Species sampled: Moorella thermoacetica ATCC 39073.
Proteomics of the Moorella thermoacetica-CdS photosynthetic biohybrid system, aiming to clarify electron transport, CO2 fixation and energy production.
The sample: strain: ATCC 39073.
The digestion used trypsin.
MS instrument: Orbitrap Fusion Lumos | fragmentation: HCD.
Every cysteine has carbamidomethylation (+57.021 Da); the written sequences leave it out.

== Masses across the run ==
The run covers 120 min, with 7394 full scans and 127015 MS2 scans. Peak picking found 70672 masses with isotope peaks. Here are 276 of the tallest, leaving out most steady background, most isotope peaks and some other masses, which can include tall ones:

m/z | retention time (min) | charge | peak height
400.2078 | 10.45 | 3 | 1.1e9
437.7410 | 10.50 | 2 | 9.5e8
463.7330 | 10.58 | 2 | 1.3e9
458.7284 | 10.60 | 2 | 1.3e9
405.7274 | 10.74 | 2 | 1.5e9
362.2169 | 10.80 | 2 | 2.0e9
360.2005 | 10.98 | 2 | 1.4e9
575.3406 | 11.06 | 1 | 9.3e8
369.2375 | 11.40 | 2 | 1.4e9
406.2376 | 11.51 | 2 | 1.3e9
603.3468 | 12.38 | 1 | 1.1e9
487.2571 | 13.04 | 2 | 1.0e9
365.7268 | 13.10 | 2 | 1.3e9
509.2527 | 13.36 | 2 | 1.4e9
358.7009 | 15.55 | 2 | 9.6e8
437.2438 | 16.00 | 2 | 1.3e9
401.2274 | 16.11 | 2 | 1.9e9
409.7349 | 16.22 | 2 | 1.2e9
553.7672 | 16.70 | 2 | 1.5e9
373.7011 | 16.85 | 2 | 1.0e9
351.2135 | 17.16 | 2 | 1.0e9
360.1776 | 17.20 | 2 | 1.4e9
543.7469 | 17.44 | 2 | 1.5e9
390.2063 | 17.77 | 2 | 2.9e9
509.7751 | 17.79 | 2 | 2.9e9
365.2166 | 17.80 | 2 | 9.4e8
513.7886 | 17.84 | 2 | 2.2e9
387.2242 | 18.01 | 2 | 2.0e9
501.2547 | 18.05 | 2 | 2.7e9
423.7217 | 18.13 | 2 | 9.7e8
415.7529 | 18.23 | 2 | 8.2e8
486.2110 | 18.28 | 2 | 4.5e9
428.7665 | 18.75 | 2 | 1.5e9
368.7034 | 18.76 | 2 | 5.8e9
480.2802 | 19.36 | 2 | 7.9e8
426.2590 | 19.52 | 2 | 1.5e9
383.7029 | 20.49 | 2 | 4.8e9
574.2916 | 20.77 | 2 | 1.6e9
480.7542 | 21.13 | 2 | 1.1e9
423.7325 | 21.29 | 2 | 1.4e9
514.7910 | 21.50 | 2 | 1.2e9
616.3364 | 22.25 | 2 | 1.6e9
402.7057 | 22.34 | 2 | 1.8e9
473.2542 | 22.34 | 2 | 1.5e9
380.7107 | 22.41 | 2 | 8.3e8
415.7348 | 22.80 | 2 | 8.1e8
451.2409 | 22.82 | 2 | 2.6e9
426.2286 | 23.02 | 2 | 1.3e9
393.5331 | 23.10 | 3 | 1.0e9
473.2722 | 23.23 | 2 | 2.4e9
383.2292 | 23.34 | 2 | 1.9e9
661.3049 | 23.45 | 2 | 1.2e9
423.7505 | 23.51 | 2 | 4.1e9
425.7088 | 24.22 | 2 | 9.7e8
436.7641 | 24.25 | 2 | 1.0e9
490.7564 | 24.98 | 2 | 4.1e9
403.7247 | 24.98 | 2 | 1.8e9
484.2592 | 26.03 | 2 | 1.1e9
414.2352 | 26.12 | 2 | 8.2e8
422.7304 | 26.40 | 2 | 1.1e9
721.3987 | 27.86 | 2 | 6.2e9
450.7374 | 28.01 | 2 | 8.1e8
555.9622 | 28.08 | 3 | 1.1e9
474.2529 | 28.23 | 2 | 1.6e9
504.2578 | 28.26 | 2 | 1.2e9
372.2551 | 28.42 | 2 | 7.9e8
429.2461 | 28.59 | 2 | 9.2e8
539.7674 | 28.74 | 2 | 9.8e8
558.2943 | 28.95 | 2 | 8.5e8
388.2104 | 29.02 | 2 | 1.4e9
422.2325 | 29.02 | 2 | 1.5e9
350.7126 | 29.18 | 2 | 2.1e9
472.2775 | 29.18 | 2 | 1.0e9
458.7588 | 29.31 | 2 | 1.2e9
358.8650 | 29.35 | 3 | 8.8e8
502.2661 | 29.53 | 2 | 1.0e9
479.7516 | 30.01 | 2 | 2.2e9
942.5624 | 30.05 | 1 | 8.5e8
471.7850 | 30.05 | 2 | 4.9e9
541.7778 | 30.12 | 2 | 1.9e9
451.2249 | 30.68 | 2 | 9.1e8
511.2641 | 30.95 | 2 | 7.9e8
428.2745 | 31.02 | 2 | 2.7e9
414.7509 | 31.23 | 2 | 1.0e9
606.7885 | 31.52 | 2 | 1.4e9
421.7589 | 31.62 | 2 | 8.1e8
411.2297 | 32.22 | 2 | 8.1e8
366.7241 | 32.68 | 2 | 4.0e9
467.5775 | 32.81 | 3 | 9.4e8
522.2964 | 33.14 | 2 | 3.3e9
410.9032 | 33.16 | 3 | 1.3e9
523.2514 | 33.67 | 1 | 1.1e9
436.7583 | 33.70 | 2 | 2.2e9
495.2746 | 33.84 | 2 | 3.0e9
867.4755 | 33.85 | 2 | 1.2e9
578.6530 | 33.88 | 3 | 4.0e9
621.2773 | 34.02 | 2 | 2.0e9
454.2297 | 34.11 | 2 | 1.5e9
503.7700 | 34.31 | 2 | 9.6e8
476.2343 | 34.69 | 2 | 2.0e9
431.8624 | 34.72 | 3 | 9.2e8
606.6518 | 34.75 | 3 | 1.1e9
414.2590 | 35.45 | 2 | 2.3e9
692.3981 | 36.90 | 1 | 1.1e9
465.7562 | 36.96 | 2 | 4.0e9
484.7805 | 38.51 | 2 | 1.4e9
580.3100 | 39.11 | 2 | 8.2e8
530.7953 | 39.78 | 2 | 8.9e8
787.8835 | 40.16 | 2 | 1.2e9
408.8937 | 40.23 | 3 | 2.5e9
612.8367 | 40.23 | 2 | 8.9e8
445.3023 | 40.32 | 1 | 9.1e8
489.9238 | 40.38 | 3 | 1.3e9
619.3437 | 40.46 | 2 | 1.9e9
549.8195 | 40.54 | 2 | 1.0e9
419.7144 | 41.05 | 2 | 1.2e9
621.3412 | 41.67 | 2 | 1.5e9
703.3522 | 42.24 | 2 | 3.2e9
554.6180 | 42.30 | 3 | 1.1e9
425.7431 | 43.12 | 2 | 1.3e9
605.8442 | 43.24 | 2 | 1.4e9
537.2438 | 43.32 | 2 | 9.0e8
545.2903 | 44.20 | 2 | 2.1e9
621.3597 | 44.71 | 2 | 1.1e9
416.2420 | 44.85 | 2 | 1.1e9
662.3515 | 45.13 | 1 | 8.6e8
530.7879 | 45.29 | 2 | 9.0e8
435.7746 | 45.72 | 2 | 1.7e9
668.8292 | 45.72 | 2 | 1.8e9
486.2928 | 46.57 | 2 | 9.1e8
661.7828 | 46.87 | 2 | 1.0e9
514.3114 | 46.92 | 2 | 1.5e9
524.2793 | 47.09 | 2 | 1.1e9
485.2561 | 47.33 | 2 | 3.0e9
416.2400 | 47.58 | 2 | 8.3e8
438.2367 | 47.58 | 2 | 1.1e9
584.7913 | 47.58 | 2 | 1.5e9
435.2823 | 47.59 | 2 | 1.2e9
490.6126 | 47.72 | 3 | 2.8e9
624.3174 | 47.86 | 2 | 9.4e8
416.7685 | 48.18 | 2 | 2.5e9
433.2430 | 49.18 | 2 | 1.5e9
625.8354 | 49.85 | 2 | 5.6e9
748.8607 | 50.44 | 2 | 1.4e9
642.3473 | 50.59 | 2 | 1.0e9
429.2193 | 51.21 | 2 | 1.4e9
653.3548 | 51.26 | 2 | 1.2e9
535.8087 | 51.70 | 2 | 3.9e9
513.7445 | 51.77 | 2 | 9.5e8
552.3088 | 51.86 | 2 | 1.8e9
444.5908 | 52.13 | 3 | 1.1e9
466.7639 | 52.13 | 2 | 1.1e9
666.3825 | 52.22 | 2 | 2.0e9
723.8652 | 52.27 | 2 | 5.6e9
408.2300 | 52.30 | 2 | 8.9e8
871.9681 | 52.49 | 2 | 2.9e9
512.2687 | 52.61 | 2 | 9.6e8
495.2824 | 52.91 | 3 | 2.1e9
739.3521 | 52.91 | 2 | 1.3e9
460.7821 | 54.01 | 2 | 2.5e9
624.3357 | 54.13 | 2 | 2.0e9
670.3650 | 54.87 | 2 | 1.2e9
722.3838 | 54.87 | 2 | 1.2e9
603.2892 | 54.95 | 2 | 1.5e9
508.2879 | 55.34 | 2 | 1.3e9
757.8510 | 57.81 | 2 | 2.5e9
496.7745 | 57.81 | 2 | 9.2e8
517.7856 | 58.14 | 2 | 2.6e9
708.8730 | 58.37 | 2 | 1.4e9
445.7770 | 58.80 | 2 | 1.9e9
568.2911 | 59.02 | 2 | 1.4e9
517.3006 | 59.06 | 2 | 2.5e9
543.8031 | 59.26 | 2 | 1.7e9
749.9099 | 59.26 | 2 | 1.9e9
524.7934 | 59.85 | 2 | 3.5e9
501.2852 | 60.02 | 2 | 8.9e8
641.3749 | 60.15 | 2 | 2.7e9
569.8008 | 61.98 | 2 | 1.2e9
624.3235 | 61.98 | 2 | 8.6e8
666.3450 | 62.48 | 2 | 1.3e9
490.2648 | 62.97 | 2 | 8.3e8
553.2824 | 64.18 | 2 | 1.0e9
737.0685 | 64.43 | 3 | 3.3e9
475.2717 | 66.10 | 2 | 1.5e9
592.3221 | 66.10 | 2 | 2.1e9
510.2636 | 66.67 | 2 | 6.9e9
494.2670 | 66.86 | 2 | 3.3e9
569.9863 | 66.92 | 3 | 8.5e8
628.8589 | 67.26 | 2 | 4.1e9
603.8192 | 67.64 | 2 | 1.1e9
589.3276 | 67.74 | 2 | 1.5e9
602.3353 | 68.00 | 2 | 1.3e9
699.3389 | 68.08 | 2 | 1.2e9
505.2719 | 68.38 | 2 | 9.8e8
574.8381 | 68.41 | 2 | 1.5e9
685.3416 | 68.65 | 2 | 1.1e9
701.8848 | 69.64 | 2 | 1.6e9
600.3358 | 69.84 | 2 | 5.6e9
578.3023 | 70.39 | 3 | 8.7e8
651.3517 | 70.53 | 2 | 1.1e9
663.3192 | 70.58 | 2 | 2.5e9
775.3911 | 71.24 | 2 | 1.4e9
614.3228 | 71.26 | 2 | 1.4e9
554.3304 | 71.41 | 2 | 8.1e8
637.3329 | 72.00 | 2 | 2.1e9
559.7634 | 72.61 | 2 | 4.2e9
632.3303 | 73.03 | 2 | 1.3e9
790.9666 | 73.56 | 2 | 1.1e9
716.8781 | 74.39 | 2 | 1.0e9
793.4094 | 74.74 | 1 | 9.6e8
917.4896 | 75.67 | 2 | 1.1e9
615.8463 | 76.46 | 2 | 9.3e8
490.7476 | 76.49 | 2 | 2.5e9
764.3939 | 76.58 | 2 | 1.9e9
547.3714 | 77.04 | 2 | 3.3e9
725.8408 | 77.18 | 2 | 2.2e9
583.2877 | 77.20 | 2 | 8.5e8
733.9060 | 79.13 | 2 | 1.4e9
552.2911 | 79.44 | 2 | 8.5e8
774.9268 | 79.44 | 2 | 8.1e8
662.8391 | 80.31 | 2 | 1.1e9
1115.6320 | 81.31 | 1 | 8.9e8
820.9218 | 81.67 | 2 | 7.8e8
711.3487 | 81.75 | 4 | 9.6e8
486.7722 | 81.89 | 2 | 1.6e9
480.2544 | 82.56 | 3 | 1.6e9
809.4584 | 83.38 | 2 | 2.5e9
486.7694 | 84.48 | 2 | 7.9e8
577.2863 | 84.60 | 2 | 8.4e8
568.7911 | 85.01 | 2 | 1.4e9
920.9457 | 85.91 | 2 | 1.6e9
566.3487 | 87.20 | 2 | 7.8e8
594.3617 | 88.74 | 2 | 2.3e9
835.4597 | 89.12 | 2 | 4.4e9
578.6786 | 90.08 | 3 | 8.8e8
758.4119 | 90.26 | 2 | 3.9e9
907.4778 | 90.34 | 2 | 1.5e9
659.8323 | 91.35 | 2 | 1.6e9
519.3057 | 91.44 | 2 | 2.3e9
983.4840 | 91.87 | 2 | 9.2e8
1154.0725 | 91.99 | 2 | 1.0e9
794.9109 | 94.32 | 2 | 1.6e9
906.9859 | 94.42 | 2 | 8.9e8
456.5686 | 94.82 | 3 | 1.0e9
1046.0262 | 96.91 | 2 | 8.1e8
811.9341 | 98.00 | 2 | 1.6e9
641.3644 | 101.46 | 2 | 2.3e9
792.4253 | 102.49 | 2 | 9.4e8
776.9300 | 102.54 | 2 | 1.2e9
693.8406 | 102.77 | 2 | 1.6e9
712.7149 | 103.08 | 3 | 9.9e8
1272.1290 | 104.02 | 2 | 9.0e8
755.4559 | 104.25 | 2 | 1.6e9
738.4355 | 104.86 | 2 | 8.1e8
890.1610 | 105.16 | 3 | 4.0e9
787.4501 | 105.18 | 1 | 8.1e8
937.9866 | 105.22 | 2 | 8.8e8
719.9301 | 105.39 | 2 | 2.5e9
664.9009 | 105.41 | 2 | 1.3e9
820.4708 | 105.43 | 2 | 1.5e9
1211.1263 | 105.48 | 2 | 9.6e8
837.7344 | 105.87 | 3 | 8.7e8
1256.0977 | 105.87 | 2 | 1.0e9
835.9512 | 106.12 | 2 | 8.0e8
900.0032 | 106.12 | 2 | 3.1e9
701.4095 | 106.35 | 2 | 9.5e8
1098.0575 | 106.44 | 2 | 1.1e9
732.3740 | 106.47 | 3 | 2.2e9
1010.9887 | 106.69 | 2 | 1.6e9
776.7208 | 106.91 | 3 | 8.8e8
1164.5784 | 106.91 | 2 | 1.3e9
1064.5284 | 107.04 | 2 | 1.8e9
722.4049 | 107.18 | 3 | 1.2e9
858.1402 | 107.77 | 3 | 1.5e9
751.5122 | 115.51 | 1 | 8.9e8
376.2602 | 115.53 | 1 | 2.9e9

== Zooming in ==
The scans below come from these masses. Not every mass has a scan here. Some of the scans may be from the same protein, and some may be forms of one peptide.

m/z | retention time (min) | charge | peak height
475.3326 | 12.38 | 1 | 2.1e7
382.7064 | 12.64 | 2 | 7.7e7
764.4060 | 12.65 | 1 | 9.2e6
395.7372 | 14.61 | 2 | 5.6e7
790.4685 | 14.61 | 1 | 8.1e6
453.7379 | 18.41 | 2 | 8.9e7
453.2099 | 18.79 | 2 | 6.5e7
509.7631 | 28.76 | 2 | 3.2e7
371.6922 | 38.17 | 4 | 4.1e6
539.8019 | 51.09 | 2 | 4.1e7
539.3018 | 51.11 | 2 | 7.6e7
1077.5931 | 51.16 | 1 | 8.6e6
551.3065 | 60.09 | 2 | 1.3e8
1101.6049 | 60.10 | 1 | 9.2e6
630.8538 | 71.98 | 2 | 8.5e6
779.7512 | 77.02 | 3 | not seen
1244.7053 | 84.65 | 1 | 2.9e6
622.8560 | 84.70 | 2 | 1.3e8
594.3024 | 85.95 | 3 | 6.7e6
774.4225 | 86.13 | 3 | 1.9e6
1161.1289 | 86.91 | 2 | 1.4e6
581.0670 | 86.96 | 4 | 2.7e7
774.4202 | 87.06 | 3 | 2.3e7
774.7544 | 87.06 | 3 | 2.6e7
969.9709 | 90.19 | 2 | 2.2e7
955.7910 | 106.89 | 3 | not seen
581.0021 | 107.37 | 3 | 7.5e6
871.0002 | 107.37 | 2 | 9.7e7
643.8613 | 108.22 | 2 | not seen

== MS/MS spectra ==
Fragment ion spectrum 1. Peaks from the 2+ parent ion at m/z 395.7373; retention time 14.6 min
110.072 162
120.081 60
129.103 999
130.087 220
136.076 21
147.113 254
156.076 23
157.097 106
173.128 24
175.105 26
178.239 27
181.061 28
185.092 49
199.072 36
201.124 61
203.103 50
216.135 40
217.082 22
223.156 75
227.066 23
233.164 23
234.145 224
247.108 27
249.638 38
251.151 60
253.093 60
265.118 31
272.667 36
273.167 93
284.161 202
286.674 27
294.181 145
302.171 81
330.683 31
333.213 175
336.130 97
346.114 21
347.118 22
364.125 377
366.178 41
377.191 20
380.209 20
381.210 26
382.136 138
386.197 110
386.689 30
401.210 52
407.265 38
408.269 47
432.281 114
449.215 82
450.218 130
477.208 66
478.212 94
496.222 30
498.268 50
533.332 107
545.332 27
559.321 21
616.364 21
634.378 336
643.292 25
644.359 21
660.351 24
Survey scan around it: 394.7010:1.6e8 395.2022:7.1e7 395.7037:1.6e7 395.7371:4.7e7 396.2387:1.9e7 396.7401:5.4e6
Candidate sequences:
#1 GVTTVVSK - very strong, 99%
Ions assigned:
| m/z | ion |
|---|---|
| 129.103 | a2 |
| 130.087 | y1-17 |
| 147.113 | y1 |
| 157.097 | b2 |
| 173.128 | internal-VT-28 |
| 185.092 | internal-TT-18 |
| 201.124 | internal-VT |
| 203.103 | internal-TT |
| 216.135 | y2-18 |
| 234.145 | y2 |
| 284.161 | internal-VTT-18 |
| 302.171 | internal-VTT |
| 333.213 | y3 |
| 432.281 | y4 |
| 533.332 | y5 |
| 616.364 | y6-18 |
| 634.378 | y6 |
| 644.359 | b7 |

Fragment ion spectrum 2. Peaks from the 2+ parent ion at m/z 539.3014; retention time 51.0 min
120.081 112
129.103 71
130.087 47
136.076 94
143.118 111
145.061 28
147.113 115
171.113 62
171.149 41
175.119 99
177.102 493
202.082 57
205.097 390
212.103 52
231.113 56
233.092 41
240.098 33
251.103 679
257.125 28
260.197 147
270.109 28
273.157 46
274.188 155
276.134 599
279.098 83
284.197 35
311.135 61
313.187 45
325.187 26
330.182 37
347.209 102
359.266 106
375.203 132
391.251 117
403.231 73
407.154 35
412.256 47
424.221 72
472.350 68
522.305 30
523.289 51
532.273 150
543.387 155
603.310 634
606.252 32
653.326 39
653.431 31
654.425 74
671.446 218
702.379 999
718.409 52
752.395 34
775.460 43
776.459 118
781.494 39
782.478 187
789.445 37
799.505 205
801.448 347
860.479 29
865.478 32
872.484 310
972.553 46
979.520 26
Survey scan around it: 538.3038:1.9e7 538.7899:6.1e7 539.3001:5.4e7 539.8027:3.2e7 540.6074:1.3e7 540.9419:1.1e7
Candidate sequences:
#1 DYQQALVIK - very strong, 99%
Ions assigned:
| m/z | ion |
|---|---|
| 129.103 | y1-18 |
| 130.087 | y1-17 |
| 136.076 | Imm-Y |
| 147.113 | y1 |
| 251.103 | a2 |
| 260.197 | y2 |
| 279.098 | b2 |
| 284.197 | internal-ALV |
| 313.187 | internal-QAL |
| 359.266 | y3 |
| 407.154 | b3 |
| 412.256 | internal-QALV |
| 472.350 | y4 |
| 543.387 | y5 |
| 606.252 | b5 |
| 654.425 | y6-17 |
| 671.446 | y6 |
| 782.478 | y7-17 |
| 799.505 | y7 |
Another precursor seems to contribute: GFAVVAEEVR (2+, m/z 538.79): y1 175.119, b2 205.097, y2 274.188, b3 276.134, b4 375.203, y3 403.231, y4 532.273, y5 603.310, y6 702.379, y7 801.448, y8 872.484

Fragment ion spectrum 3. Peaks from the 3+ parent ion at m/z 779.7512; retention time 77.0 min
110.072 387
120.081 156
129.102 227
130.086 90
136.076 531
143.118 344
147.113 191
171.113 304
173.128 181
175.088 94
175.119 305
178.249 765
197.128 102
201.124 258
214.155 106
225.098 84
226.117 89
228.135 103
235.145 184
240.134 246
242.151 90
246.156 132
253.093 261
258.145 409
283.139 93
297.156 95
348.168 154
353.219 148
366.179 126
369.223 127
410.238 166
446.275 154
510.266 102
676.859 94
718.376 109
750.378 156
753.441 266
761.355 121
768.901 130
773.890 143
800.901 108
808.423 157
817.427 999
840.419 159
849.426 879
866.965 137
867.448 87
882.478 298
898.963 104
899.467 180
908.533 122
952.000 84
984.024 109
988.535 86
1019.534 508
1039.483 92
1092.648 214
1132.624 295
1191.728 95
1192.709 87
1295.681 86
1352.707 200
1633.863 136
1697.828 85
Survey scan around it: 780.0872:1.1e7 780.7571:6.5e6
Candidate sequences:
#1 GLSIGLVPTM(ox)GYLHEGHLSLAR - very strong, 99%
Ions assigned:
| m/z | ion |
|---|---|
| 110.072 | Imm-H |
| 136.076 | Imm-Y |
| 143.118 | a2 |
| 171.113 | b2 |
| 173.128 | internal-LS-28 |
| 175.119 | y1 |
| 197.128 | internal-VP |
| 201.124 | internal-LS |
| 240.134 | b3-18 |
| 246.156 | y2 |
| 258.145 | b3 |
| 353.219 | b4-18 |
| 410.238 | b5-18 |
| 446.275 | y4 |
| 510.266 | y9^2 |
| 676.859 | y12^2 |
| 718.376 | y13-64^2 |
| 750.378 | y13^2 |
| 753.441 | y7 |
| 768.901 | y14-64^2 |
| 800.901 | y14^2 |
| 817.427 | y15-64^2 |
| 840.419 | y15-18^2 |
| 849.426 | y15^2 |
| 866.965 | y16-64^2 |
| 882.478 | y8 |
| 898.963 | y16^2 |
| 899.467 | y16^2+i |
| 984.024 | y18^2 |
| 1019.534 | y9 |
| 1132.624 | y10 |
| 1295.681 | y11 |
| 1352.707 | y12 |
| 1697.828 | y15 |

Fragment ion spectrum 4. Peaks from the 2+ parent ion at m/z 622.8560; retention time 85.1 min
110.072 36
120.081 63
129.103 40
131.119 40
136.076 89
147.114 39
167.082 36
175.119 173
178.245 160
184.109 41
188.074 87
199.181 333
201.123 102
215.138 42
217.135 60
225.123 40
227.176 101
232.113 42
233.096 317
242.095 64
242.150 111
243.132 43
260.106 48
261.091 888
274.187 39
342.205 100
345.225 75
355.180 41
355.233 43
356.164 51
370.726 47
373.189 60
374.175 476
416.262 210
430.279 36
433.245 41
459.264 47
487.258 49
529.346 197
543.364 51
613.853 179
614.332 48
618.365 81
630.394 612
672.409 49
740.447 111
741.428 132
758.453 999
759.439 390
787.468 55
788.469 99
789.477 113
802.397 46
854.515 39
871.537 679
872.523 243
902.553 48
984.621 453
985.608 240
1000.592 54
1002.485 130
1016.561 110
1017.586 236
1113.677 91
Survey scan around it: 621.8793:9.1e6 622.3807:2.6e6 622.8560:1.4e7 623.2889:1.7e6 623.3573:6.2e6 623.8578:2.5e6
Candidate sequences:
#1 MELLQTIAAVR - very strong, 99%
Ions assigned:
| m/z | ion |
|---|---|
| 175.119 | y1 |
| 199.181 | internal-LL-28 |
| 215.138 | internal-TI |
| 225.123 | internal-EL-18 |
| 227.176 | internal-LL |
| 233.096 | a2 |
| 242.150 | internal-LQ |
| 243.132 | internal-EL |
| 261.091 | b2 |
| 274.187 | y2 |
| 345.225 | y3 |
| 355.233 | internal-LLQ |
| 356.164 | b3-18 |
| 370.726 | y7-18^2 |
| 374.175 | b3 |
| 416.262 | y4 |
| 459.264 | a4 |
| 487.258 | b4 |
| 529.346 | y5 |
| 613.853 | precursor-18^2 |
| 630.394 | y6 |
| 740.447 | y7-18 |
| 741.428 | y7-17 |
| 758.453 | y7 |
| 854.515 | y8-17 |
| 871.537 | y8 |
| 984.621 | y9 |

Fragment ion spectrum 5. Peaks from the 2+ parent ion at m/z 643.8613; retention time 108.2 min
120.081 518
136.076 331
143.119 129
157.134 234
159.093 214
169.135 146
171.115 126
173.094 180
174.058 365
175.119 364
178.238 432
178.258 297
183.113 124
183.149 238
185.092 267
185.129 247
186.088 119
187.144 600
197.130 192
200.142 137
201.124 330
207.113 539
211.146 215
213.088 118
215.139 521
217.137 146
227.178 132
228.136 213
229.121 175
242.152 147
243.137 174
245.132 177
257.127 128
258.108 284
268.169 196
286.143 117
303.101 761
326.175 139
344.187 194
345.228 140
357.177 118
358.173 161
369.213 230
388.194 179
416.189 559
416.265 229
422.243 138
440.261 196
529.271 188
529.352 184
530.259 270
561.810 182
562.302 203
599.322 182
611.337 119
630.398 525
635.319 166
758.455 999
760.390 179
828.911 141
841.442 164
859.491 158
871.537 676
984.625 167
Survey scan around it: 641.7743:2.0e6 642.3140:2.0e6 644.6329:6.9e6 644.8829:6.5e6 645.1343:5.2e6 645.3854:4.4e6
Relative to scan 4, this peptide measures about 42.01 Da heavier. Recurring here: that scan's y1, y3, y4, y5, y6, y7, y8 and y9. Shifted by that mass: scan 4's b2 to 303.101, b3 to 416.189, b4 to 529.271.
Candidate sequences:
#1 (ac)-MELLQTIAAVR - very strong, 99%
Ions assigned:
| m/z | ion |
|---|---|
| 174.058 | b1 |
| 175.119 | y1 |
| 242.152 | internal-AAV |
| 303.101 | b2 |
| 345.228 | y3 |
| 388.194 | a3 |
| 416.189 | b3 |
| 416.265 | y4 |
| 529.271 | b4 |
| 529.352 | y5 |
| 630.398 | y6 |
| 758.455 | y7 |
| 871.537 | y8 |
| 984.625 | y9 |

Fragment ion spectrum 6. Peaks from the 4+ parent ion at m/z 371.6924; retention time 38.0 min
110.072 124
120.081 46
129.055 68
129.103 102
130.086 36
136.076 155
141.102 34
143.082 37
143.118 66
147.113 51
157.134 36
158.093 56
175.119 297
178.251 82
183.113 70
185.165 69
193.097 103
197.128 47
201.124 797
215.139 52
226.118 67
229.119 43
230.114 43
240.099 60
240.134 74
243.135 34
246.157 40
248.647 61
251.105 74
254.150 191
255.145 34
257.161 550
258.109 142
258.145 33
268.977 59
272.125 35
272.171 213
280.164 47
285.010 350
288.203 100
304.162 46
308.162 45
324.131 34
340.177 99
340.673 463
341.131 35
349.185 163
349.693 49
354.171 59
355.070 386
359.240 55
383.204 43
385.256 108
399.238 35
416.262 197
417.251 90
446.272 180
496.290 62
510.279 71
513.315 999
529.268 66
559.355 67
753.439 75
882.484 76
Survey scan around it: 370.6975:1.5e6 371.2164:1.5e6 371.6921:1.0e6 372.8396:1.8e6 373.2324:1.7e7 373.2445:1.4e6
Against scan 3, this peptide measures about 853.49 Da lighter. Shared peaks include scan 3's y1, y2, y4, y7, y8 and y9^2.
Candidate sequences:
#1 MGYLHEGHLSLAR - very strong, 99%
Ions assigned:
| m/z | ion |
|---|---|
| 110.072 | Imm-H |
| 136.076 | Imm-Y |
| 158.093 | y1-17 |
| 175.119 | y1 |
| 246.157 | y2 |
| 324.131 | a3 |
| 359.240 | y3 |
| 446.272 | y4 |
| 510.279 | y9^2 |
| 559.355 | y5 |
| 753.439 | y7 |
| 882.484 | y8 |

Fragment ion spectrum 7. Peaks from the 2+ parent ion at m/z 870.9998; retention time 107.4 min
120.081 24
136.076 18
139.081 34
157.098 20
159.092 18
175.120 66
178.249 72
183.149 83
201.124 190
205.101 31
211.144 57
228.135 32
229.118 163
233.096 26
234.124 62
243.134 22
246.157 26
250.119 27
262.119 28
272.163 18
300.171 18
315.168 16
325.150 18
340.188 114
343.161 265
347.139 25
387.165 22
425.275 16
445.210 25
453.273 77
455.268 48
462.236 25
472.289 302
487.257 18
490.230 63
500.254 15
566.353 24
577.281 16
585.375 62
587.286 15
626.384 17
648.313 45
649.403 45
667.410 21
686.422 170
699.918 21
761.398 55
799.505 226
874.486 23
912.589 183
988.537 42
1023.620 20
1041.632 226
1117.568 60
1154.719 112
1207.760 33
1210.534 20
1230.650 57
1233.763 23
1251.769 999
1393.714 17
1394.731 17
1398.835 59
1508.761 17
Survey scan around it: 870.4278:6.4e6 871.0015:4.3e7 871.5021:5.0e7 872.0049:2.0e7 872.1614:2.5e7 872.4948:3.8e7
Candidate sequences:
#1 DLNFPIEIITIPTVR - very strong, 99%
Ions assigned:
| m/z | ion |
|---|---|
| 120.081 | Imm-F |
| 175.120 | y1 |
| 183.149 | internal-PI-28 |
| 201.124 | a2 |
| 211.144 | internal-PI |
| 228.135 | internal-LN |
| 229.118 | b2 |
| 234.124 | internal-NF-28 |
| 243.134 | internal-IE |
| 262.119 | internal-NF |
| 315.168 | a3 |
| 325.150 | b3-18 |
| 340.188 | internal-PIE |
| 343.161 | b3 |
| 425.275 | internal-ITIP |
| 453.273 | internal-PIEI |
| 462.236 | a4 |
| 472.289 | y4 |
| 487.257 | internal-FPIE |
| 490.230 | b4 |
| 566.353 | internal-PIEII |
| 585.375 | y5 |
| 587.286 | b5 |
| 626.384 | y11^2 |
| 686.422 | y6 |
| 699.918 | y12^2 |
| 799.505 | y7 |
| 912.589 | y8 |
| 1023.620 | y9-18 |
| 1041.632 | y9 |
| 1154.719 | y10 |
| 1233.763 | y11-18 |
| 1251.769 | y11 |
| 1398.835 | y12 |
Another precursor seems to contribute: TMNYLENLLAMAEAR (2+, m/z 870.43): b2 233.096, y2 246.157, b3 347.139, y5 577.281, y6 648.313, y7 761.398, y8 874.486, y10 1117.568, y11 1230.650, y12 1393.714

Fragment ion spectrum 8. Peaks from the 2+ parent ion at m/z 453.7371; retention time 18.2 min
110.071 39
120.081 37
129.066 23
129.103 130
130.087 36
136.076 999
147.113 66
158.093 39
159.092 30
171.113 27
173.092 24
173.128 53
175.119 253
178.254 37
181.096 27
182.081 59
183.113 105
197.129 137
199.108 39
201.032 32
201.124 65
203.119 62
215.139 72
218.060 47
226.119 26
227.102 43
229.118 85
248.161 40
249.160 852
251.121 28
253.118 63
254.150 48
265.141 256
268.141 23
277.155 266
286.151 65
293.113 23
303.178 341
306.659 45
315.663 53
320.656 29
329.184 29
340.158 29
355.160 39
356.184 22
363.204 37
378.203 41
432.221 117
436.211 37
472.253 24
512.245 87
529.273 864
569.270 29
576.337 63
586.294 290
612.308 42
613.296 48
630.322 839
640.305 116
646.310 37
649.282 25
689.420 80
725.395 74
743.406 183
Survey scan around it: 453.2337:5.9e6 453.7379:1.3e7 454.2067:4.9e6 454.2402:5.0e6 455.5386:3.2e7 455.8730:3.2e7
Candidate sequences:
#1 YLTPEQR - very strong, 99%
Ions assigned:
| m/z | ion |
|---|---|
| 136.076 | Imm-Y |
| 158.093 | y1-17 |
| 171.113 | internal-TP-28 |
| 175.119 | y1 |
| 181.096 | internal-TP-18 |
| 197.129 | internal-LT-18 |
| 199.108 | internal-TP |
| 215.139 | internal-LT |
| 227.102 | internal-PE |
| 249.160 | a2 |
| 265.141 | y4^2 |
| 277.155 | b2 |
| 286.151 | y2-17 |
| 303.178 | y2 |
| 306.659 | y5-18^2 |
| 315.663 | y5^2 |
| 355.160 | internal-PEQ |
| 363.204 | y6-18^2 |
| 378.203 | b3 |
| 432.221 | y3 |
| 512.245 | y4-17 |
| 529.273 | y4 |
| 612.308 | y5-18 |
| 613.296 | y5-17 |
| 630.322 | y5 |
| 725.395 | y6-18 |
| 743.406 | y6 |

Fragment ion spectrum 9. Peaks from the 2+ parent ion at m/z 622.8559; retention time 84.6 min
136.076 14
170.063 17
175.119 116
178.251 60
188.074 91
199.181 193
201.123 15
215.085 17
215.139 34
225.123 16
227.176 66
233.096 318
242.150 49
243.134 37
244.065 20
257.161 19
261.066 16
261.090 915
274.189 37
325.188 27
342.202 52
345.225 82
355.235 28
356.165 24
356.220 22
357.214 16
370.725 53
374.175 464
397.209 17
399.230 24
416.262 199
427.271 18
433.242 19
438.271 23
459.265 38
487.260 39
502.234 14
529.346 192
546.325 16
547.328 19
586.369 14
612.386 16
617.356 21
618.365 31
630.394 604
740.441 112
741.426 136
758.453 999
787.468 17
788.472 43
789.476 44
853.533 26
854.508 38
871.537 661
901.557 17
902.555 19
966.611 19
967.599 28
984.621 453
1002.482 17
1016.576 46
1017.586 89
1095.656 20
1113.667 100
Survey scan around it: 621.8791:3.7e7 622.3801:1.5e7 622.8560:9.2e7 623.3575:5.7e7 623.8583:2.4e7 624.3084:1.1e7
The same precursor as scan 4 and at about the same time. The peaks in common include that scan's y2, y3, y4, y5, y6, y7, y8 and y9.
Candidate sequences:
#1 MELLQTIAAVR - very strong, 99%
Ions assigned:
| m/z | ion |
|---|---|
| 175.119 | y1 |
| 215.139 | internal-TI |
| 225.123 | internal-EL-18 |
| 233.096 | a2 |
| 242.150 | internal-LQ |
| 243.134 | internal-EL |
| 257.161 | y2-17 |
| 261.090 | b2 |
| 274.189 | y2 |
| 345.225 | y3 |
| 355.235 | internal-LLQ |
| 356.165 | b3-18 |
| 356.220 | internal-ELL |
| 357.214 | internal-TIAA |
| 370.725 | y7-18^2 |
| 374.175 | b3 |
| 416.262 | y4 |
| 427.271 | y8-18^2 |
| 459.265 | a4 |
| 487.260 | b4 |
| 529.346 | y5 |
| 612.386 | y6-18 |
| 630.394 | y6 |
| 740.441 | y7-18 |
| 741.426 | y7-17 |
| 758.453 | y7 |
| 853.533 | y8-18 |
| 854.508 | y8-17 |
| 871.537 | y8 |
| 966.611 | y9-18 |
| 967.599 | y9-17 |
| 984.621 | y9 |
| 1095.656 | y10-18 |
| 1113.667 | y10 |
Another precursor seems to contribute: LIDLGIALGSAAK (2+, m/z 621.38): b2 227.176, b3 342.202, y5 433.242, y6 546.325, y9 787.468

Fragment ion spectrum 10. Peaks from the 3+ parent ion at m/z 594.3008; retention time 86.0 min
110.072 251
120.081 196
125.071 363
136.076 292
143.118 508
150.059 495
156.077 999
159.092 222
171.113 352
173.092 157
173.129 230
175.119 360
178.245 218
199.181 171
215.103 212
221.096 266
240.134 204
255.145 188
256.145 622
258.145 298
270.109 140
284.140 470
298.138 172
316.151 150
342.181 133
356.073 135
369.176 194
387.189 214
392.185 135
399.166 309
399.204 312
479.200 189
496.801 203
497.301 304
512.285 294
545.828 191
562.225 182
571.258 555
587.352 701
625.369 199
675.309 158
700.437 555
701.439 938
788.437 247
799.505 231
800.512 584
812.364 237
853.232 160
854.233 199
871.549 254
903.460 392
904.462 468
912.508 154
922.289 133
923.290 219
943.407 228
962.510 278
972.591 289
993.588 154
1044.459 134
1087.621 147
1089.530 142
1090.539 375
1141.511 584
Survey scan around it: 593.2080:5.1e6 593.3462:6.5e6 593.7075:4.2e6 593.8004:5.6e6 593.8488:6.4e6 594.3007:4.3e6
Compared with scan 3, the neutral mass is about 556.35 Da lighter. Shared peaks include scan 3's b2 and b3. Shifted by that mass, divided by the ion's charge: scan 3's y15^2 to 571.258 (y10^2 here).
Candidate sequences:
#1 GLSIGLVPTMGYLHEGH - strong, 90%
Ions assigned:
| m/z | ion |
|---|---|
| 110.072 | Imm-H |
| 136.076 | Imm-Y |
| 143.118 | a2 |
| 156.077 | y1 |
| 171.113 | b2 |
| 240.134 | b3-18 |
| 258.145 | b3 |
| 369.176 | y6-18^2 |
| 479.200 | y4 |
| 571.258 | y10^2 |
| 812.364 | y7 |
| 943.407 | y8 |
| 1044.459 | y9 |
| 1141.511 | y10 |

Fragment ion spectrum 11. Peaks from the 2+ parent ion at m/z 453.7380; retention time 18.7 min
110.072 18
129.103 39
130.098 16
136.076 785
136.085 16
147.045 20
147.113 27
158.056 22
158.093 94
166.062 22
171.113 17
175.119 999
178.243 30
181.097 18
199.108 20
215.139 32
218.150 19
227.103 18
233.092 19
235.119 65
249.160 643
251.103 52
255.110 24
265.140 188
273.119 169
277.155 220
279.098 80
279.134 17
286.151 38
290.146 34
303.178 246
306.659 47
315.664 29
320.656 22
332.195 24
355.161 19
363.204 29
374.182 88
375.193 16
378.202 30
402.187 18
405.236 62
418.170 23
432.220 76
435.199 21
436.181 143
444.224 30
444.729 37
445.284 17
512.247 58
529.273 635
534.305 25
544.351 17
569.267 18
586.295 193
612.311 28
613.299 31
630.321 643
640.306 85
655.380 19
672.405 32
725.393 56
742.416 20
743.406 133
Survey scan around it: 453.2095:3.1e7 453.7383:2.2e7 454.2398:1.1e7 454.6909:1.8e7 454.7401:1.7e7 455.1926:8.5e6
The same precursor as scan 8 and at about the same time. Shared peaks include scan 8's y1, y2, y3, y4, y4^2, y5, y5^2 and y6.
Candidate sequences:
#1 YLTPEQR - very strong, 99%
Ions assigned:
| m/z | ion |
|---|---|
| 136.076 | Imm-Y |
| 158.093 | y1-17 |
| 171.113 | internal-TP-28 |
| 175.119 | y1 |
| 181.097 | internal-TP-18 |
| 199.108 | internal-TP |
| 215.139 | internal-LT |
| 227.103 | internal-PE |
| 249.160 | a2 |
| 265.140 | y4^2 |
| 277.155 | b2 |
| 286.151 | y2-17 |
| 303.178 | y2 |
| 306.659 | y5-18^2 |
| 315.664 | y5^2 |
| 355.161 | internal-PEQ |
| 363.204 | y6-18^2 |
| 378.202 | b3 |
| 432.220 | y3 |
| 444.729 | precursor-18^2 |
| 512.247 | y4-17 |
| 529.273 | y4 |
| 612.311 | y5-18 |
| 613.299 | y5-17 |
| 630.321 | y5 |
| 725.393 | y6-18 |
| 743.406 | y6 |

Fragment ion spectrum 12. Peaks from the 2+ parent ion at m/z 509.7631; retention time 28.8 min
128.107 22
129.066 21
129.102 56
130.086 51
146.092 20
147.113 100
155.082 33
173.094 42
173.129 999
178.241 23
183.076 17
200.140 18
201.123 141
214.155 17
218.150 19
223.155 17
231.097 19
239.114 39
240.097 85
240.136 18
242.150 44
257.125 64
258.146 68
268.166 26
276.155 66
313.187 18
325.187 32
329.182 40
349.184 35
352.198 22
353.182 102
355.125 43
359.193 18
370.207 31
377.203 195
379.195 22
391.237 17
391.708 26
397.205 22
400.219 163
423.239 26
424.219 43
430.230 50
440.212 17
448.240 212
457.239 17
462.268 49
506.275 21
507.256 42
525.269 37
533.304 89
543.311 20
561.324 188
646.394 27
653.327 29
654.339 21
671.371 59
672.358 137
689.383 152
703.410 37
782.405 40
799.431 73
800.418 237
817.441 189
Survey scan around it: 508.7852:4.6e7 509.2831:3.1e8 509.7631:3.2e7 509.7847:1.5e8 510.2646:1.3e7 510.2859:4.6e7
Candidate sequences:
#1 EADGLALSSR - strong, 90%
Ions assigned:
| m/z | ion |
|---|---|
| 173.094 | a2 |
| 183.076 | b2-18 |
| 349.184 | y3 |
| 355.125 | b4-18 |
| 462.268 | y4 |
| 533.304 | y5 |
| 646.394 | y6 |
| 703.410 | y7 |
Another precursor seems to contribute: SLQQLATEK (2+, m/z 509.28): y1 147.113, b2 201.123, y2 276.155, b3 329.182, y3 377.203, y4 448.240, b4 457.239, y5 561.324, y6 689.383, y7 817.441

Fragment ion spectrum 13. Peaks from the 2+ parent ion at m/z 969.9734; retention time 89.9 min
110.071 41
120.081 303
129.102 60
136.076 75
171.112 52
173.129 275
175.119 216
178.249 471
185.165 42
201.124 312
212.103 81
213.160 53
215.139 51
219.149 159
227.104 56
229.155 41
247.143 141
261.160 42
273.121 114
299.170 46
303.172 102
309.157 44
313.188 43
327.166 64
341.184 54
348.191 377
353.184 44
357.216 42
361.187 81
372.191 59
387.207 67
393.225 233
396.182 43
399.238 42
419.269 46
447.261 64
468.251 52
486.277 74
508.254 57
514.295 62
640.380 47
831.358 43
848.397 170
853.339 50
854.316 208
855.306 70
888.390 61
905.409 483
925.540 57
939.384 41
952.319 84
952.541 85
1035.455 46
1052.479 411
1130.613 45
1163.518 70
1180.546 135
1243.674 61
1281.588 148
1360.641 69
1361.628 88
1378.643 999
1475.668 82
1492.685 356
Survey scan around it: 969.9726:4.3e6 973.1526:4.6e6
Candidate sequences:
#1 SIFVNPTQFGPNEDFAR - very strong, 99%
Ions assigned:
| m/z | ion |
|---|---|
| 120.081 | Imm-F |
| 173.129 | a2 |
| 175.119 | y1 |
| 201.124 | b2 |
| 212.103 | internal-NP |
| 219.149 | internal-FV-28 |
| 247.143 | internal-FV |
| 261.160 | internal-IF |
| 309.157 | internal-PTQ-18 |
| 327.166 | internal-PTQ |
| 348.191 | b3 |
| 361.187 | internal-FVN |
| 393.225 | y3 |
| 419.269 | a4 |
| 447.261 | b4 |
| 508.254 | y4 |
| 831.358 | y7-17 |
| 848.397 | y7 |
| 888.390 | y8-17 |
| 905.409 | y8 |
| 1035.455 | y9-17 |
| 1052.479 | y9 |
| 1163.518 | y10-17 |
| 1180.546 | y10 |
| 1281.588 | y11 |
| 1360.641 | y12-18 |
| 1361.628 | y12-17 |
| 1378.643 | y12 |
| 1475.668 | y13-17 |
| 1492.685 | y13 |

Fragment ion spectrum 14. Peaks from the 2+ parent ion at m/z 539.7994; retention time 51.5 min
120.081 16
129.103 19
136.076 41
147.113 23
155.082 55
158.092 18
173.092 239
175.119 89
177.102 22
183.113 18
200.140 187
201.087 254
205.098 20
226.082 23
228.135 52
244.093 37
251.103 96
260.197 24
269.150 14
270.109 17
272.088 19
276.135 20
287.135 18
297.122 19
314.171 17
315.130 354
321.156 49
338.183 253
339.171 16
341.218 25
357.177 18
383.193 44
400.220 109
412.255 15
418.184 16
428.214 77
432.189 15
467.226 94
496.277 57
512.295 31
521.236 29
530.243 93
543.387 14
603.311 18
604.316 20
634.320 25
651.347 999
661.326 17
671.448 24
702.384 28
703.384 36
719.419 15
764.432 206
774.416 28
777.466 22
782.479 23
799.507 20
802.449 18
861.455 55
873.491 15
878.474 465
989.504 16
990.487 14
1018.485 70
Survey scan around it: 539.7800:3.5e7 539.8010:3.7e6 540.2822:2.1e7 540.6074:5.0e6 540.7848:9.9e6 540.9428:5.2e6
Candidate sequences:
#1 DYQQALVIK with an M+1 precursor - moderate, 65%
#2 none of these - very weak, 35%
Ions assigned:
| m/z | ion |
|---|---|
| 129.103 | y1-18 |
| 136.076 | Imm-Y |
| 147.113 | y1 |
| 251.103 | a2 |
| 260.197 | y2 |
| 543.387 | y5 |
| 671.448 | y6 |
| 782.479 | y7-17 |
| 799.507 | y7 |

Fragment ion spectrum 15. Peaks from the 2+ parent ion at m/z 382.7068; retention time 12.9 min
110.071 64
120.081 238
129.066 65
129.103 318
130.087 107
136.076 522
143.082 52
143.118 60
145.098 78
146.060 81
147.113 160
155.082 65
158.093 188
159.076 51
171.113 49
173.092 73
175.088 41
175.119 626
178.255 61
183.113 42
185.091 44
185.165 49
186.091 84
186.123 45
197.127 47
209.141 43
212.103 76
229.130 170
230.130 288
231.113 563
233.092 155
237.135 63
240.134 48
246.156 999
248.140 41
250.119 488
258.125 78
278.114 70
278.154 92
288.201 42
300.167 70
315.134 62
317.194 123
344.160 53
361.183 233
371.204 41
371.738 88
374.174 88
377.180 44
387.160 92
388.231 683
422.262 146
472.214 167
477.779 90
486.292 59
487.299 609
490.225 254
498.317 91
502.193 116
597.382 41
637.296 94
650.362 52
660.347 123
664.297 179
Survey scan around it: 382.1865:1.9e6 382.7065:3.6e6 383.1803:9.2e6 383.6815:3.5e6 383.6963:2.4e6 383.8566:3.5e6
Candidate sequences:
#1 NYVAAAR - very strong, 99%
Ions assigned:
| m/z | ion |
|---|---|
| 136.076 | Imm-Y |
| 143.082 | internal-AA |
| 143.118 | internal-VA-28 |
| 158.093 | y1-17 |
| 171.113 | internal-VA |
| 175.119 | y1 |
| 229.130 | y2-17 |
| 246.156 | y2 |
| 250.119 | a2 |
| 278.114 | b2 |
| 300.167 | y3-17 |
| 317.194 | y3 |
| 371.204 | y4-17 |
| 377.180 | b3 |
| 388.231 | y4 |
| 487.299 | y5 |
| 650.362 | y6 |

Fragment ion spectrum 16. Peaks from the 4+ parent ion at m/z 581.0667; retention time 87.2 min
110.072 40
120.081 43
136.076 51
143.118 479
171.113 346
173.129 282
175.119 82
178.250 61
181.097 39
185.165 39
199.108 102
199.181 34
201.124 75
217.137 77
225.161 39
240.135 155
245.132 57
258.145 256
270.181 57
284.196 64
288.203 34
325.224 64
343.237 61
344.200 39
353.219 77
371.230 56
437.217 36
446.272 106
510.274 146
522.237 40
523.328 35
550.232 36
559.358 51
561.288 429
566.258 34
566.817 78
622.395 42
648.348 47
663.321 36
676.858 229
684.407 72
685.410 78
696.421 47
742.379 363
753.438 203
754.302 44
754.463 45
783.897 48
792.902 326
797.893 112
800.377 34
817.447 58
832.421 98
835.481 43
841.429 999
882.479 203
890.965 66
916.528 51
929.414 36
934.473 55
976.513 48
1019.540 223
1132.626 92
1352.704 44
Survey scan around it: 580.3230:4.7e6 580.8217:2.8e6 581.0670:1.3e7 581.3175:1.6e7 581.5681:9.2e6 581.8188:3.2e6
Relative to scan 3, the neutral mass is about 15.99 Da lighter. Shared peaks include scan 3's y4, y7, y8, y9, y9^2, y10, y12 and y12^2. Moved by the same mass, divided by the ion's charge: that scan's y13^2 to 742.379, y14^2 to 792.902, y15^2 to 841.429, y16^2 to 890.965.
Candidate sequences:
#1 GLSIGLVPTMGYLHEGHLSLAR - very strong, 99%
Ions assigned:
| m/z | ion |
|---|---|
| 110.072 | Imm-H |
| 136.076 | Imm-Y |
| 143.118 | a2 |
| 171.113 | b2 |
| 173.129 | internal-LS-28 |
| 175.119 | y1 |
| 181.097 | internal-PT-18 |
| 199.108 | internal-PT |
| 201.124 | internal-LS |
| 240.135 | b3-18 |
| 258.145 | b3 |
| 270.181 | internal-GLV |
| 284.196 | internal-IGL |
| 343.237 | a4 |
| 353.219 | b4-18 |
| 371.230 | b4 |
| 437.217 | internal-LHEG |
| 446.272 | y4 |
| 510.274 | y9^2 |
| 523.328 | b6-18 |
| 550.232 | internal-PTMGY |
| 559.358 | y5 |
| 561.288 | y15^3 |
| 566.817 | y10^2 |
| 622.395 | b7-18 |
| 648.348 | y11^2 |
| 663.321 | internal-PTMGYL |
| 676.858 | y12^2 |
| 696.421 | y6 |
| 742.379 | y13^2 |
| 753.438 | y7 |
| 783.897 | y14-18^2 |
| 792.902 | y14^2 |
| 832.421 | y15-18^2 |
| 841.429 | y15^2 |
| 882.479 | y8 |
| 890.965 | y16^2 |
| 1019.540 | y9 |
| 1132.626 | y10 |
| 1352.704 | y12 |

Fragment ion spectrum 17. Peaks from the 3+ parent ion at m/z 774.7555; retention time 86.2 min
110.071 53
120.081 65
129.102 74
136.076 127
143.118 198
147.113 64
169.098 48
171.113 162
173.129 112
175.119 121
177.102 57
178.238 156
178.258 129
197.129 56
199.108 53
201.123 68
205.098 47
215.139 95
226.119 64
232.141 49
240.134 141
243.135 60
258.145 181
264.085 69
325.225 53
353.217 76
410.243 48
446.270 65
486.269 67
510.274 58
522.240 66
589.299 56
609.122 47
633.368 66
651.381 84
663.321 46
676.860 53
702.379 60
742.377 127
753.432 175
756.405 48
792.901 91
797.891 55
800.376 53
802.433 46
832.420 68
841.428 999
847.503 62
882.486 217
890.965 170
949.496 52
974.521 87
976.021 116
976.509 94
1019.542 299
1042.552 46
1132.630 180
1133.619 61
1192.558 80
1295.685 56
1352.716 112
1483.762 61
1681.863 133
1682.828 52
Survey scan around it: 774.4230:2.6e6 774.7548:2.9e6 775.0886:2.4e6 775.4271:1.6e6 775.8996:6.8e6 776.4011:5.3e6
Candidate sequences:
#1 GLSIGLVPTMGYLHEGHLSLAR with an M+1 precursor - very strong, 99%
Ions assigned:
| m/z | ion |
|---|---|
| 110.071 | Imm-H |
| 136.076 | Imm-Y |
| 143.118 | a2 |
| 171.113 | b2 |
| 173.129 | internal-LS-28 |
| 175.119 | y1 |
| 197.129 | internal-VP |
| 199.108 | internal-PT |
| 201.123 | internal-LS |
| 240.134 | b3-18 |
| 258.145 | b3 |
| 353.217 | b4-18 |
| 410.243 | b5-18 |
| 446.270 | y4 |
| 510.274 | y9^2 |
| 663.321 | internal-PTMGYL |
| 676.860 | y12^2 |
| 742.377 | y13^2 |
| 753.432 | y7 |
| 792.901 | y14^2 |
| 832.420 | y15-18^2 |
| 841.428 | y15^2 |
| 882.486 | y8 |
| 890.965 | y16^2 |
| 976.021 | y18^2 |
| 1019.542 | y9 |
| 1132.630 | y10 |
| 1295.685 | y11 |
| 1352.716 | y12 |
| 1483.762 | y13 |
| 1681.863 | y15 |

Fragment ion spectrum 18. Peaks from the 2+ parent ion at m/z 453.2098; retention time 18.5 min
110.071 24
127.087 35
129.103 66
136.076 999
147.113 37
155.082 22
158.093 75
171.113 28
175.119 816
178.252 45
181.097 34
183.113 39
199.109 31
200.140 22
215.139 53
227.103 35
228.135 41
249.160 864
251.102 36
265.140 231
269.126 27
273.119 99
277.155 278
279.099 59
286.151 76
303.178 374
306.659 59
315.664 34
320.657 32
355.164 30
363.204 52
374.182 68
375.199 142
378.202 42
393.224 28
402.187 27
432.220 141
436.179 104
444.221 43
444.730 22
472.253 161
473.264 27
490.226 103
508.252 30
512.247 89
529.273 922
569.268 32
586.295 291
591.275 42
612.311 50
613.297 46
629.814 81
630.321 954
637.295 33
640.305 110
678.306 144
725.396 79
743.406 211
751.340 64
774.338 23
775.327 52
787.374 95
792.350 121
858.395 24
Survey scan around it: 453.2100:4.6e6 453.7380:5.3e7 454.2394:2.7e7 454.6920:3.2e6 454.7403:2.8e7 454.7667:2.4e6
Compared with scan 13, the neutral mass is about 1033.53 Da lighter. Shared peaks include scan 13's y1, y3 and y4.
Candidate sequences:
#1 GPNEDFAR - weak, 60%
#2 none of these - weak, 40%
Ions assigned:
| m/z | ion |
|---|---|
| 127.087 | a2 |
| 155.082 | b2 |
| 158.093 | y1-17 |
| 175.119 | y1 |
| 269.126 | b3 |
| 393.224 | y3 |
| 508.252 | y4 |
| 637.295 | y5 |
| 751.340 | y6 |

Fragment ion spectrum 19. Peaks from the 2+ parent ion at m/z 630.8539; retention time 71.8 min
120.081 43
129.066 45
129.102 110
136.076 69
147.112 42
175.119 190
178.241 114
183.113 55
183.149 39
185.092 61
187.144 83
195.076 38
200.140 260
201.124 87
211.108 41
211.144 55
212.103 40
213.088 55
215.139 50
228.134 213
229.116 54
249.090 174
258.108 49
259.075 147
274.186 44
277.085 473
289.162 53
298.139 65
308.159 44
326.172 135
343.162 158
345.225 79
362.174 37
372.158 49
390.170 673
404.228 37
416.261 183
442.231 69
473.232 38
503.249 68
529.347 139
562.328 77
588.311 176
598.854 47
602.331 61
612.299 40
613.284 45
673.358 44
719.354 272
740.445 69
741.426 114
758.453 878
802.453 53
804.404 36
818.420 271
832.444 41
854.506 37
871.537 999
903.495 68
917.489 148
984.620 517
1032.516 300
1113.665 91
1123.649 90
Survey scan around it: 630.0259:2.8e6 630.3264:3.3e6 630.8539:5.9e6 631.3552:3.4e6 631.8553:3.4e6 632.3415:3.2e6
Compared with scan 4, this peptide measures about 16.00 Da heavier. Recurring here: that scan's y1, y2, y3, y4, y5, y7, y8 and y9. Moved by the same mass: that scan's b2 to 277.085, b3 to 390.170, b4 to 503.249.
Candidate sequences:
#1 M(ox)ELLQTIAAVR - very strong, 99%
Ions assigned:
| m/z | ion |
|---|---|
| 175.119 | y1 |
| 187.144 | internal-TI-28 |
| 213.088 | b2-64 |
| 215.139 | internal-TI |
| 249.090 | a2 |
| 259.075 | b2-18 |
| 274.186 | y2 |
| 277.085 | b2 |
| 326.172 | b3-64 |
| 345.225 | y3 |
| 362.174 | a3 |
| 372.158 | b3-18 |
| 390.170 | b3 |
| 416.261 | y4 |
| 503.249 | b4 |
| 529.347 | y5 |
| 598.854 | precursor-64^2 |
| 740.445 | y7-18 |
| 741.426 | y7-17 |
| 758.453 | y7 |
| 854.506 | y8-17 |
| 871.537 | y8 |
| 984.620 | y9 |
| 1113.665 | y10 |

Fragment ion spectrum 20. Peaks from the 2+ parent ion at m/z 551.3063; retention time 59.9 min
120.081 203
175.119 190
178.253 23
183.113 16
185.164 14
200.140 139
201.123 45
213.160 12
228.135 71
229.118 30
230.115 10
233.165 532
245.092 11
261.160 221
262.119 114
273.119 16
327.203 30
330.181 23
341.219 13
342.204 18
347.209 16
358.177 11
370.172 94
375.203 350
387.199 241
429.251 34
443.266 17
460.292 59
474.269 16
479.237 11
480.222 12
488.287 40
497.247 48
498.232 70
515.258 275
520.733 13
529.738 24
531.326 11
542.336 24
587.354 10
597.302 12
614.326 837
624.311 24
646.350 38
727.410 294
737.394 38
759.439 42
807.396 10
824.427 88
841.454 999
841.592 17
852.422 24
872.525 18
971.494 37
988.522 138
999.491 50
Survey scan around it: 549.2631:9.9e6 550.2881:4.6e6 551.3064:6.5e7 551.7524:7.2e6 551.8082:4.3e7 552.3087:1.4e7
Candidate sequences:
#1 LFNIVQPDR - very strong, 99%
Ions assigned:
| m/z | ion |
|---|---|
| 120.081 | Imm-F |
| 175.119 | y1 |
| 185.164 | internal-IV-28 |
| 200.140 | internal-NI-28 |
| 213.160 | internal-IV |
| 228.135 | internal-NI |
| 233.165 | a2 |
| 261.160 | b2 |
| 262.119 | internal-FN |
| 273.119 | y2-17 |
| 327.203 | internal-NIV |
| 341.219 | internal-IVQ |
| 347.209 | a3 |
| 358.177 | b3-17 |
| 370.172 | y3-17 |
| 375.203 | b3 |
| 387.199 | y3 |
| 460.292 | a4 |
| 474.269 | internal-FNIV |
| 488.287 | b4 |
| 497.247 | y4-18 |
| 498.232 | y4-17 |
| 515.258 | y4 |
| 587.354 | b5 |
| 597.302 | y5-17 |
| 614.326 | y5 |
| 727.410 | y6 |
| 824.427 | y7-17 |
| 841.454 | y7 |
| 971.494 | y8-17 |
| 988.522 | y8 |

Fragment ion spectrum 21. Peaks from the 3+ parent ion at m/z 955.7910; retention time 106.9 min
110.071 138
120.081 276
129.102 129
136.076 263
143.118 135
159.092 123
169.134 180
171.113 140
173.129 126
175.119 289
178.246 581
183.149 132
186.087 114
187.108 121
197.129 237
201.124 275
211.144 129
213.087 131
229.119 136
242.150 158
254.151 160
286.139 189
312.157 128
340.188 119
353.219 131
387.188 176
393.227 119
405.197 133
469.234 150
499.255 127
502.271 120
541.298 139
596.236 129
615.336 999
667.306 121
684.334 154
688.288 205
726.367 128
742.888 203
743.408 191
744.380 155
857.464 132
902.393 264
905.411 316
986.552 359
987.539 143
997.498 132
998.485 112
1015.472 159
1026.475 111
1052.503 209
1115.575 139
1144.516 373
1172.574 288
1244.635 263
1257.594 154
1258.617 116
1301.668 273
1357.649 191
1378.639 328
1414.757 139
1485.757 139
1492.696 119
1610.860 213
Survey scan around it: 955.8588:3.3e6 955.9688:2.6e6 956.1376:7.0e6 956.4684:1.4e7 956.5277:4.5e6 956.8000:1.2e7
Relative to scan 13, the neutral mass is about 926.42 Da heavier. Recurring here: that scan's y1, y3, y8, y12 and y13.
Candidate sequences:
#1 (pyro)-QQNDVVIM(ox)SIFVNPTQFGPNEDFAR - moderate, 65%
#2 none of these - very weak, 35%
Ions assigned:
| m/z | ion |
|---|---|
| 120.081 | Imm-F |
| 175.119 | y1 |
| 393.227 | y3 |
| 667.306 | b6 |
| 905.411 | y8 |
| 1257.594 | b11-17 |
| 1378.639 | y12 |
| 1492.696 | y13 |

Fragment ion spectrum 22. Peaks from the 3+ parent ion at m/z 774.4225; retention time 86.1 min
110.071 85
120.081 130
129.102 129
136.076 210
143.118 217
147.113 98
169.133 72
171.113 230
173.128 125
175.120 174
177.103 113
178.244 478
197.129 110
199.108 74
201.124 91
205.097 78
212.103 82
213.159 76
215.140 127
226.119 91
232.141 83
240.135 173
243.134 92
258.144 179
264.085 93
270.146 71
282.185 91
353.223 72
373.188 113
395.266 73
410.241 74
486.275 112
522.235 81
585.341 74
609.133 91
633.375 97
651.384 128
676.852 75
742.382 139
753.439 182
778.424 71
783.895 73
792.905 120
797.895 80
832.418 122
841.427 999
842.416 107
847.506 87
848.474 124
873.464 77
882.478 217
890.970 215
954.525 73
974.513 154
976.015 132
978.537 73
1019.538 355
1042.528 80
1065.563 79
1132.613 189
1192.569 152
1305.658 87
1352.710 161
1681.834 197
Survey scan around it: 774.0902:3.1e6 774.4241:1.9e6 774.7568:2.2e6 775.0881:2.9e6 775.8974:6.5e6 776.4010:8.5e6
The same neutral mass as scan 16, in a different charge state. The peaks in common include scan 16's y9, y10, y12, y12^2, y13^2, y14^2, y15^2 and y16^2.
Candidate sequences:
#1 GLSIGLVPTMGYLHEGHLSLAR - very strong, 99%
Ions assigned:
| m/z | ion |
|---|---|
| 110.071 | Imm-H |
| 136.076 | Imm-Y |
| 143.118 | a2 |
| 169.133 | internal-VP-28 |
| 171.113 | b2 |
| 173.128 | internal-LS-28 |
| 175.120 | y1 |
| 197.129 | internal-VP |
| 199.108 | internal-PT |
| 201.124 | internal-LS |
| 213.159 | internal-LV |
| 240.135 | b3-18 |
| 258.144 | b3 |
| 353.223 | b4-18 |
| 410.241 | b5-18 |
| 676.852 | y12^2 |
| 742.382 | y13^2 |
| 753.439 | y7 |
| 783.895 | y14-18^2 |
| 792.905 | y14^2 |
| 832.418 | y15-18^2 |
| 841.427 | y15^2 |
| 882.478 | y8 |
| 890.970 | y16^2 |
| 976.015 | y18^2 |
| 1019.538 | y9 |
| 1132.613 | y10 |
| 1352.710 | y12 |
| 1681.834 | y15 |

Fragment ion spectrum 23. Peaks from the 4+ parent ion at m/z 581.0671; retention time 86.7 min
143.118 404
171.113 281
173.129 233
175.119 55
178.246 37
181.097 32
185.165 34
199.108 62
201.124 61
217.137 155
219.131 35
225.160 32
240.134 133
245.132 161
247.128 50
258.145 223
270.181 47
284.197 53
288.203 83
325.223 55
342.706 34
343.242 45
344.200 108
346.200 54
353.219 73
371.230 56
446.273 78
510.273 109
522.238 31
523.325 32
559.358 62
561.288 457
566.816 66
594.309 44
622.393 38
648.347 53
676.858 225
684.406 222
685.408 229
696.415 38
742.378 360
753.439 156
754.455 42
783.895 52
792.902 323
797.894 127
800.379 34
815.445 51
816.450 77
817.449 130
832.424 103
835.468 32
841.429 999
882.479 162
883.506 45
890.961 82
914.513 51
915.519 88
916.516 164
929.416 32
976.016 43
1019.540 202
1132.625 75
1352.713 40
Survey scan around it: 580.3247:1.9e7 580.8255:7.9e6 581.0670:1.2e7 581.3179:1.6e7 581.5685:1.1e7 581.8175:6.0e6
Same precursor as scan 16. The peaks in common include scan 16's y11^2, y12, y12^2, y13^2, y14^2, y15^2, y15^3 and y16^2.
Candidate sequences:
#1 GLSIGLVPTMGYLHEGHLSLAR - very strong, 99%
Ions assigned:
| m/z | ion |
|---|---|
| 143.118 | a2 |
| 171.113 | b2 |
| 173.129 | internal-LS-28 |
| 175.119 | y1 |
| 181.097 | internal-PT-18 |
| 199.108 | internal-PT |
| 201.124 | internal-LS |
| 240.134 | b3-18 |
| 258.145 | b3 |
| 270.181 | internal-GLV |
| 284.197 | internal-IGL |
| 353.219 | b4-18 |
| 371.230 | b4 |
| 446.273 | y4 |
| 510.273 | y9^2 |
| 523.325 | b6-18 |
| 559.358 | y5 |
| 561.288 | y15^3 |
| 566.816 | y10^2 |
| 594.309 | y16^3 |
| 622.393 | b7-18 |
| 648.347 | y11^2 |
| 676.858 | y12^2 |
| 696.415 | y6 |
| 742.378 | y13^2 |
| 753.439 | y7 |
| 783.895 | y14-18^2 |
| 792.902 | y14^2 |
| 832.424 | y15-18^2 |
| 841.429 | y15^2 |
| 882.479 | y8 |
| 890.961 | y16^2 |
| 976.016 | y18^2 |
| 1019.540 | y9 |
| 1132.625 | y10 |
| 1352.713 | y12 |
Another precursor seems to contribute: MLVMPAIDLR (2+, m/z 579.82): b2 245.132, y2 288.203, b3 344.200, y6 684.406, y7 815.445, y8 914.513

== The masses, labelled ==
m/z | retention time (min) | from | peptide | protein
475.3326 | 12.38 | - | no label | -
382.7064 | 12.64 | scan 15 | NYVAAAR | panC
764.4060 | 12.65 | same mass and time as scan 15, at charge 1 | NYVAAAR | panC
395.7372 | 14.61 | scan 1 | GVTTVVSK | panC
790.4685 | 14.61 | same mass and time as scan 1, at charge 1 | GVTTVVSK | panC
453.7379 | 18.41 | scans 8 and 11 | YLTPEQR | panC
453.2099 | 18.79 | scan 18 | GPNEDFAR (uncertain) | panC, if the peptide is right
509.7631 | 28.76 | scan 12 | EADGLALSSR | panC
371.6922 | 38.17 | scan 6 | MGYLHEGHLSLAR | panC
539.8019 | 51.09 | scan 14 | DYQQALVIK with an M+1 precursor (uncertain) | panC, if the peptide is right
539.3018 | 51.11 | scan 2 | DYQQALVIK | panC
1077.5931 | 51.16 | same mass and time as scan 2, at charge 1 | DYQQALVIK | panC
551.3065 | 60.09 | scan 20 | LFNIVQPDR | panC
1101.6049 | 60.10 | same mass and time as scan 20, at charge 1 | LFNIVQPDR | panC
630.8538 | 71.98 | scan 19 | M(ox)ELLQTIAAVR | panC
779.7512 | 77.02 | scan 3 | GLSIGLVPTM(ox)GYLHEGHLSLAR | panC
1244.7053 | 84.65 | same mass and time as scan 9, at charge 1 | MELLQTIAAVR | panC
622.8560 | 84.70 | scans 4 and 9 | MELLQTIAAVR | panC
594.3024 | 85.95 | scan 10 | GLSIGLVPTMGYLHEGH | panC
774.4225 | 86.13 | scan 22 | GLSIGLVPTMGYLHEGHLSLAR | panC
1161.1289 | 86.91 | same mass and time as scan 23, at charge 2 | GLSIGLVPTMGYLHEGHLSLAR | panC
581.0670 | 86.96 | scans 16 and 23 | GLSIGLVPTMGYLHEGHLSLAR | panC
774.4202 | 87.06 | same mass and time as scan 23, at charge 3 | GLSIGLVPTMGYLHEGHLSLAR | panC
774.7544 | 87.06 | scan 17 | GLSIGLVPTMGYLHEGHLSLAR with an M+1 precursor | panC
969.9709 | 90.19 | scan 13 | SIFVNPTQFGPNEDFAR | panC
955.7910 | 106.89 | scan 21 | (pyro)-QQNDVVIM(ox)SIFVNPTQFGPNEDFAR (uncertain) | panC, if the peptide is right
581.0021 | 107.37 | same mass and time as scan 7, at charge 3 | DLNFPIEIITIPTVR | panC
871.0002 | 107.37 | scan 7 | DLNFPIEIITIPTVR | panC
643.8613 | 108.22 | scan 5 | (ac)-MELLQTIAAVR | panC

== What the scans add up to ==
- Scans 1, 2, 3, 4, 5, 6, 7, 8, 9, 10, 11, 12, 13, 15, 16, 17, 19, 20, 22 and 23: 12 peptides of Pantothenate synthetase (panC, Q2RM60). These scans cover residues 1-18, 21-42, 54-70, 127-143, 150-158, 163-187 and 190-196 of its 283 residues. Scans 14, 18 and 21 may belong here too.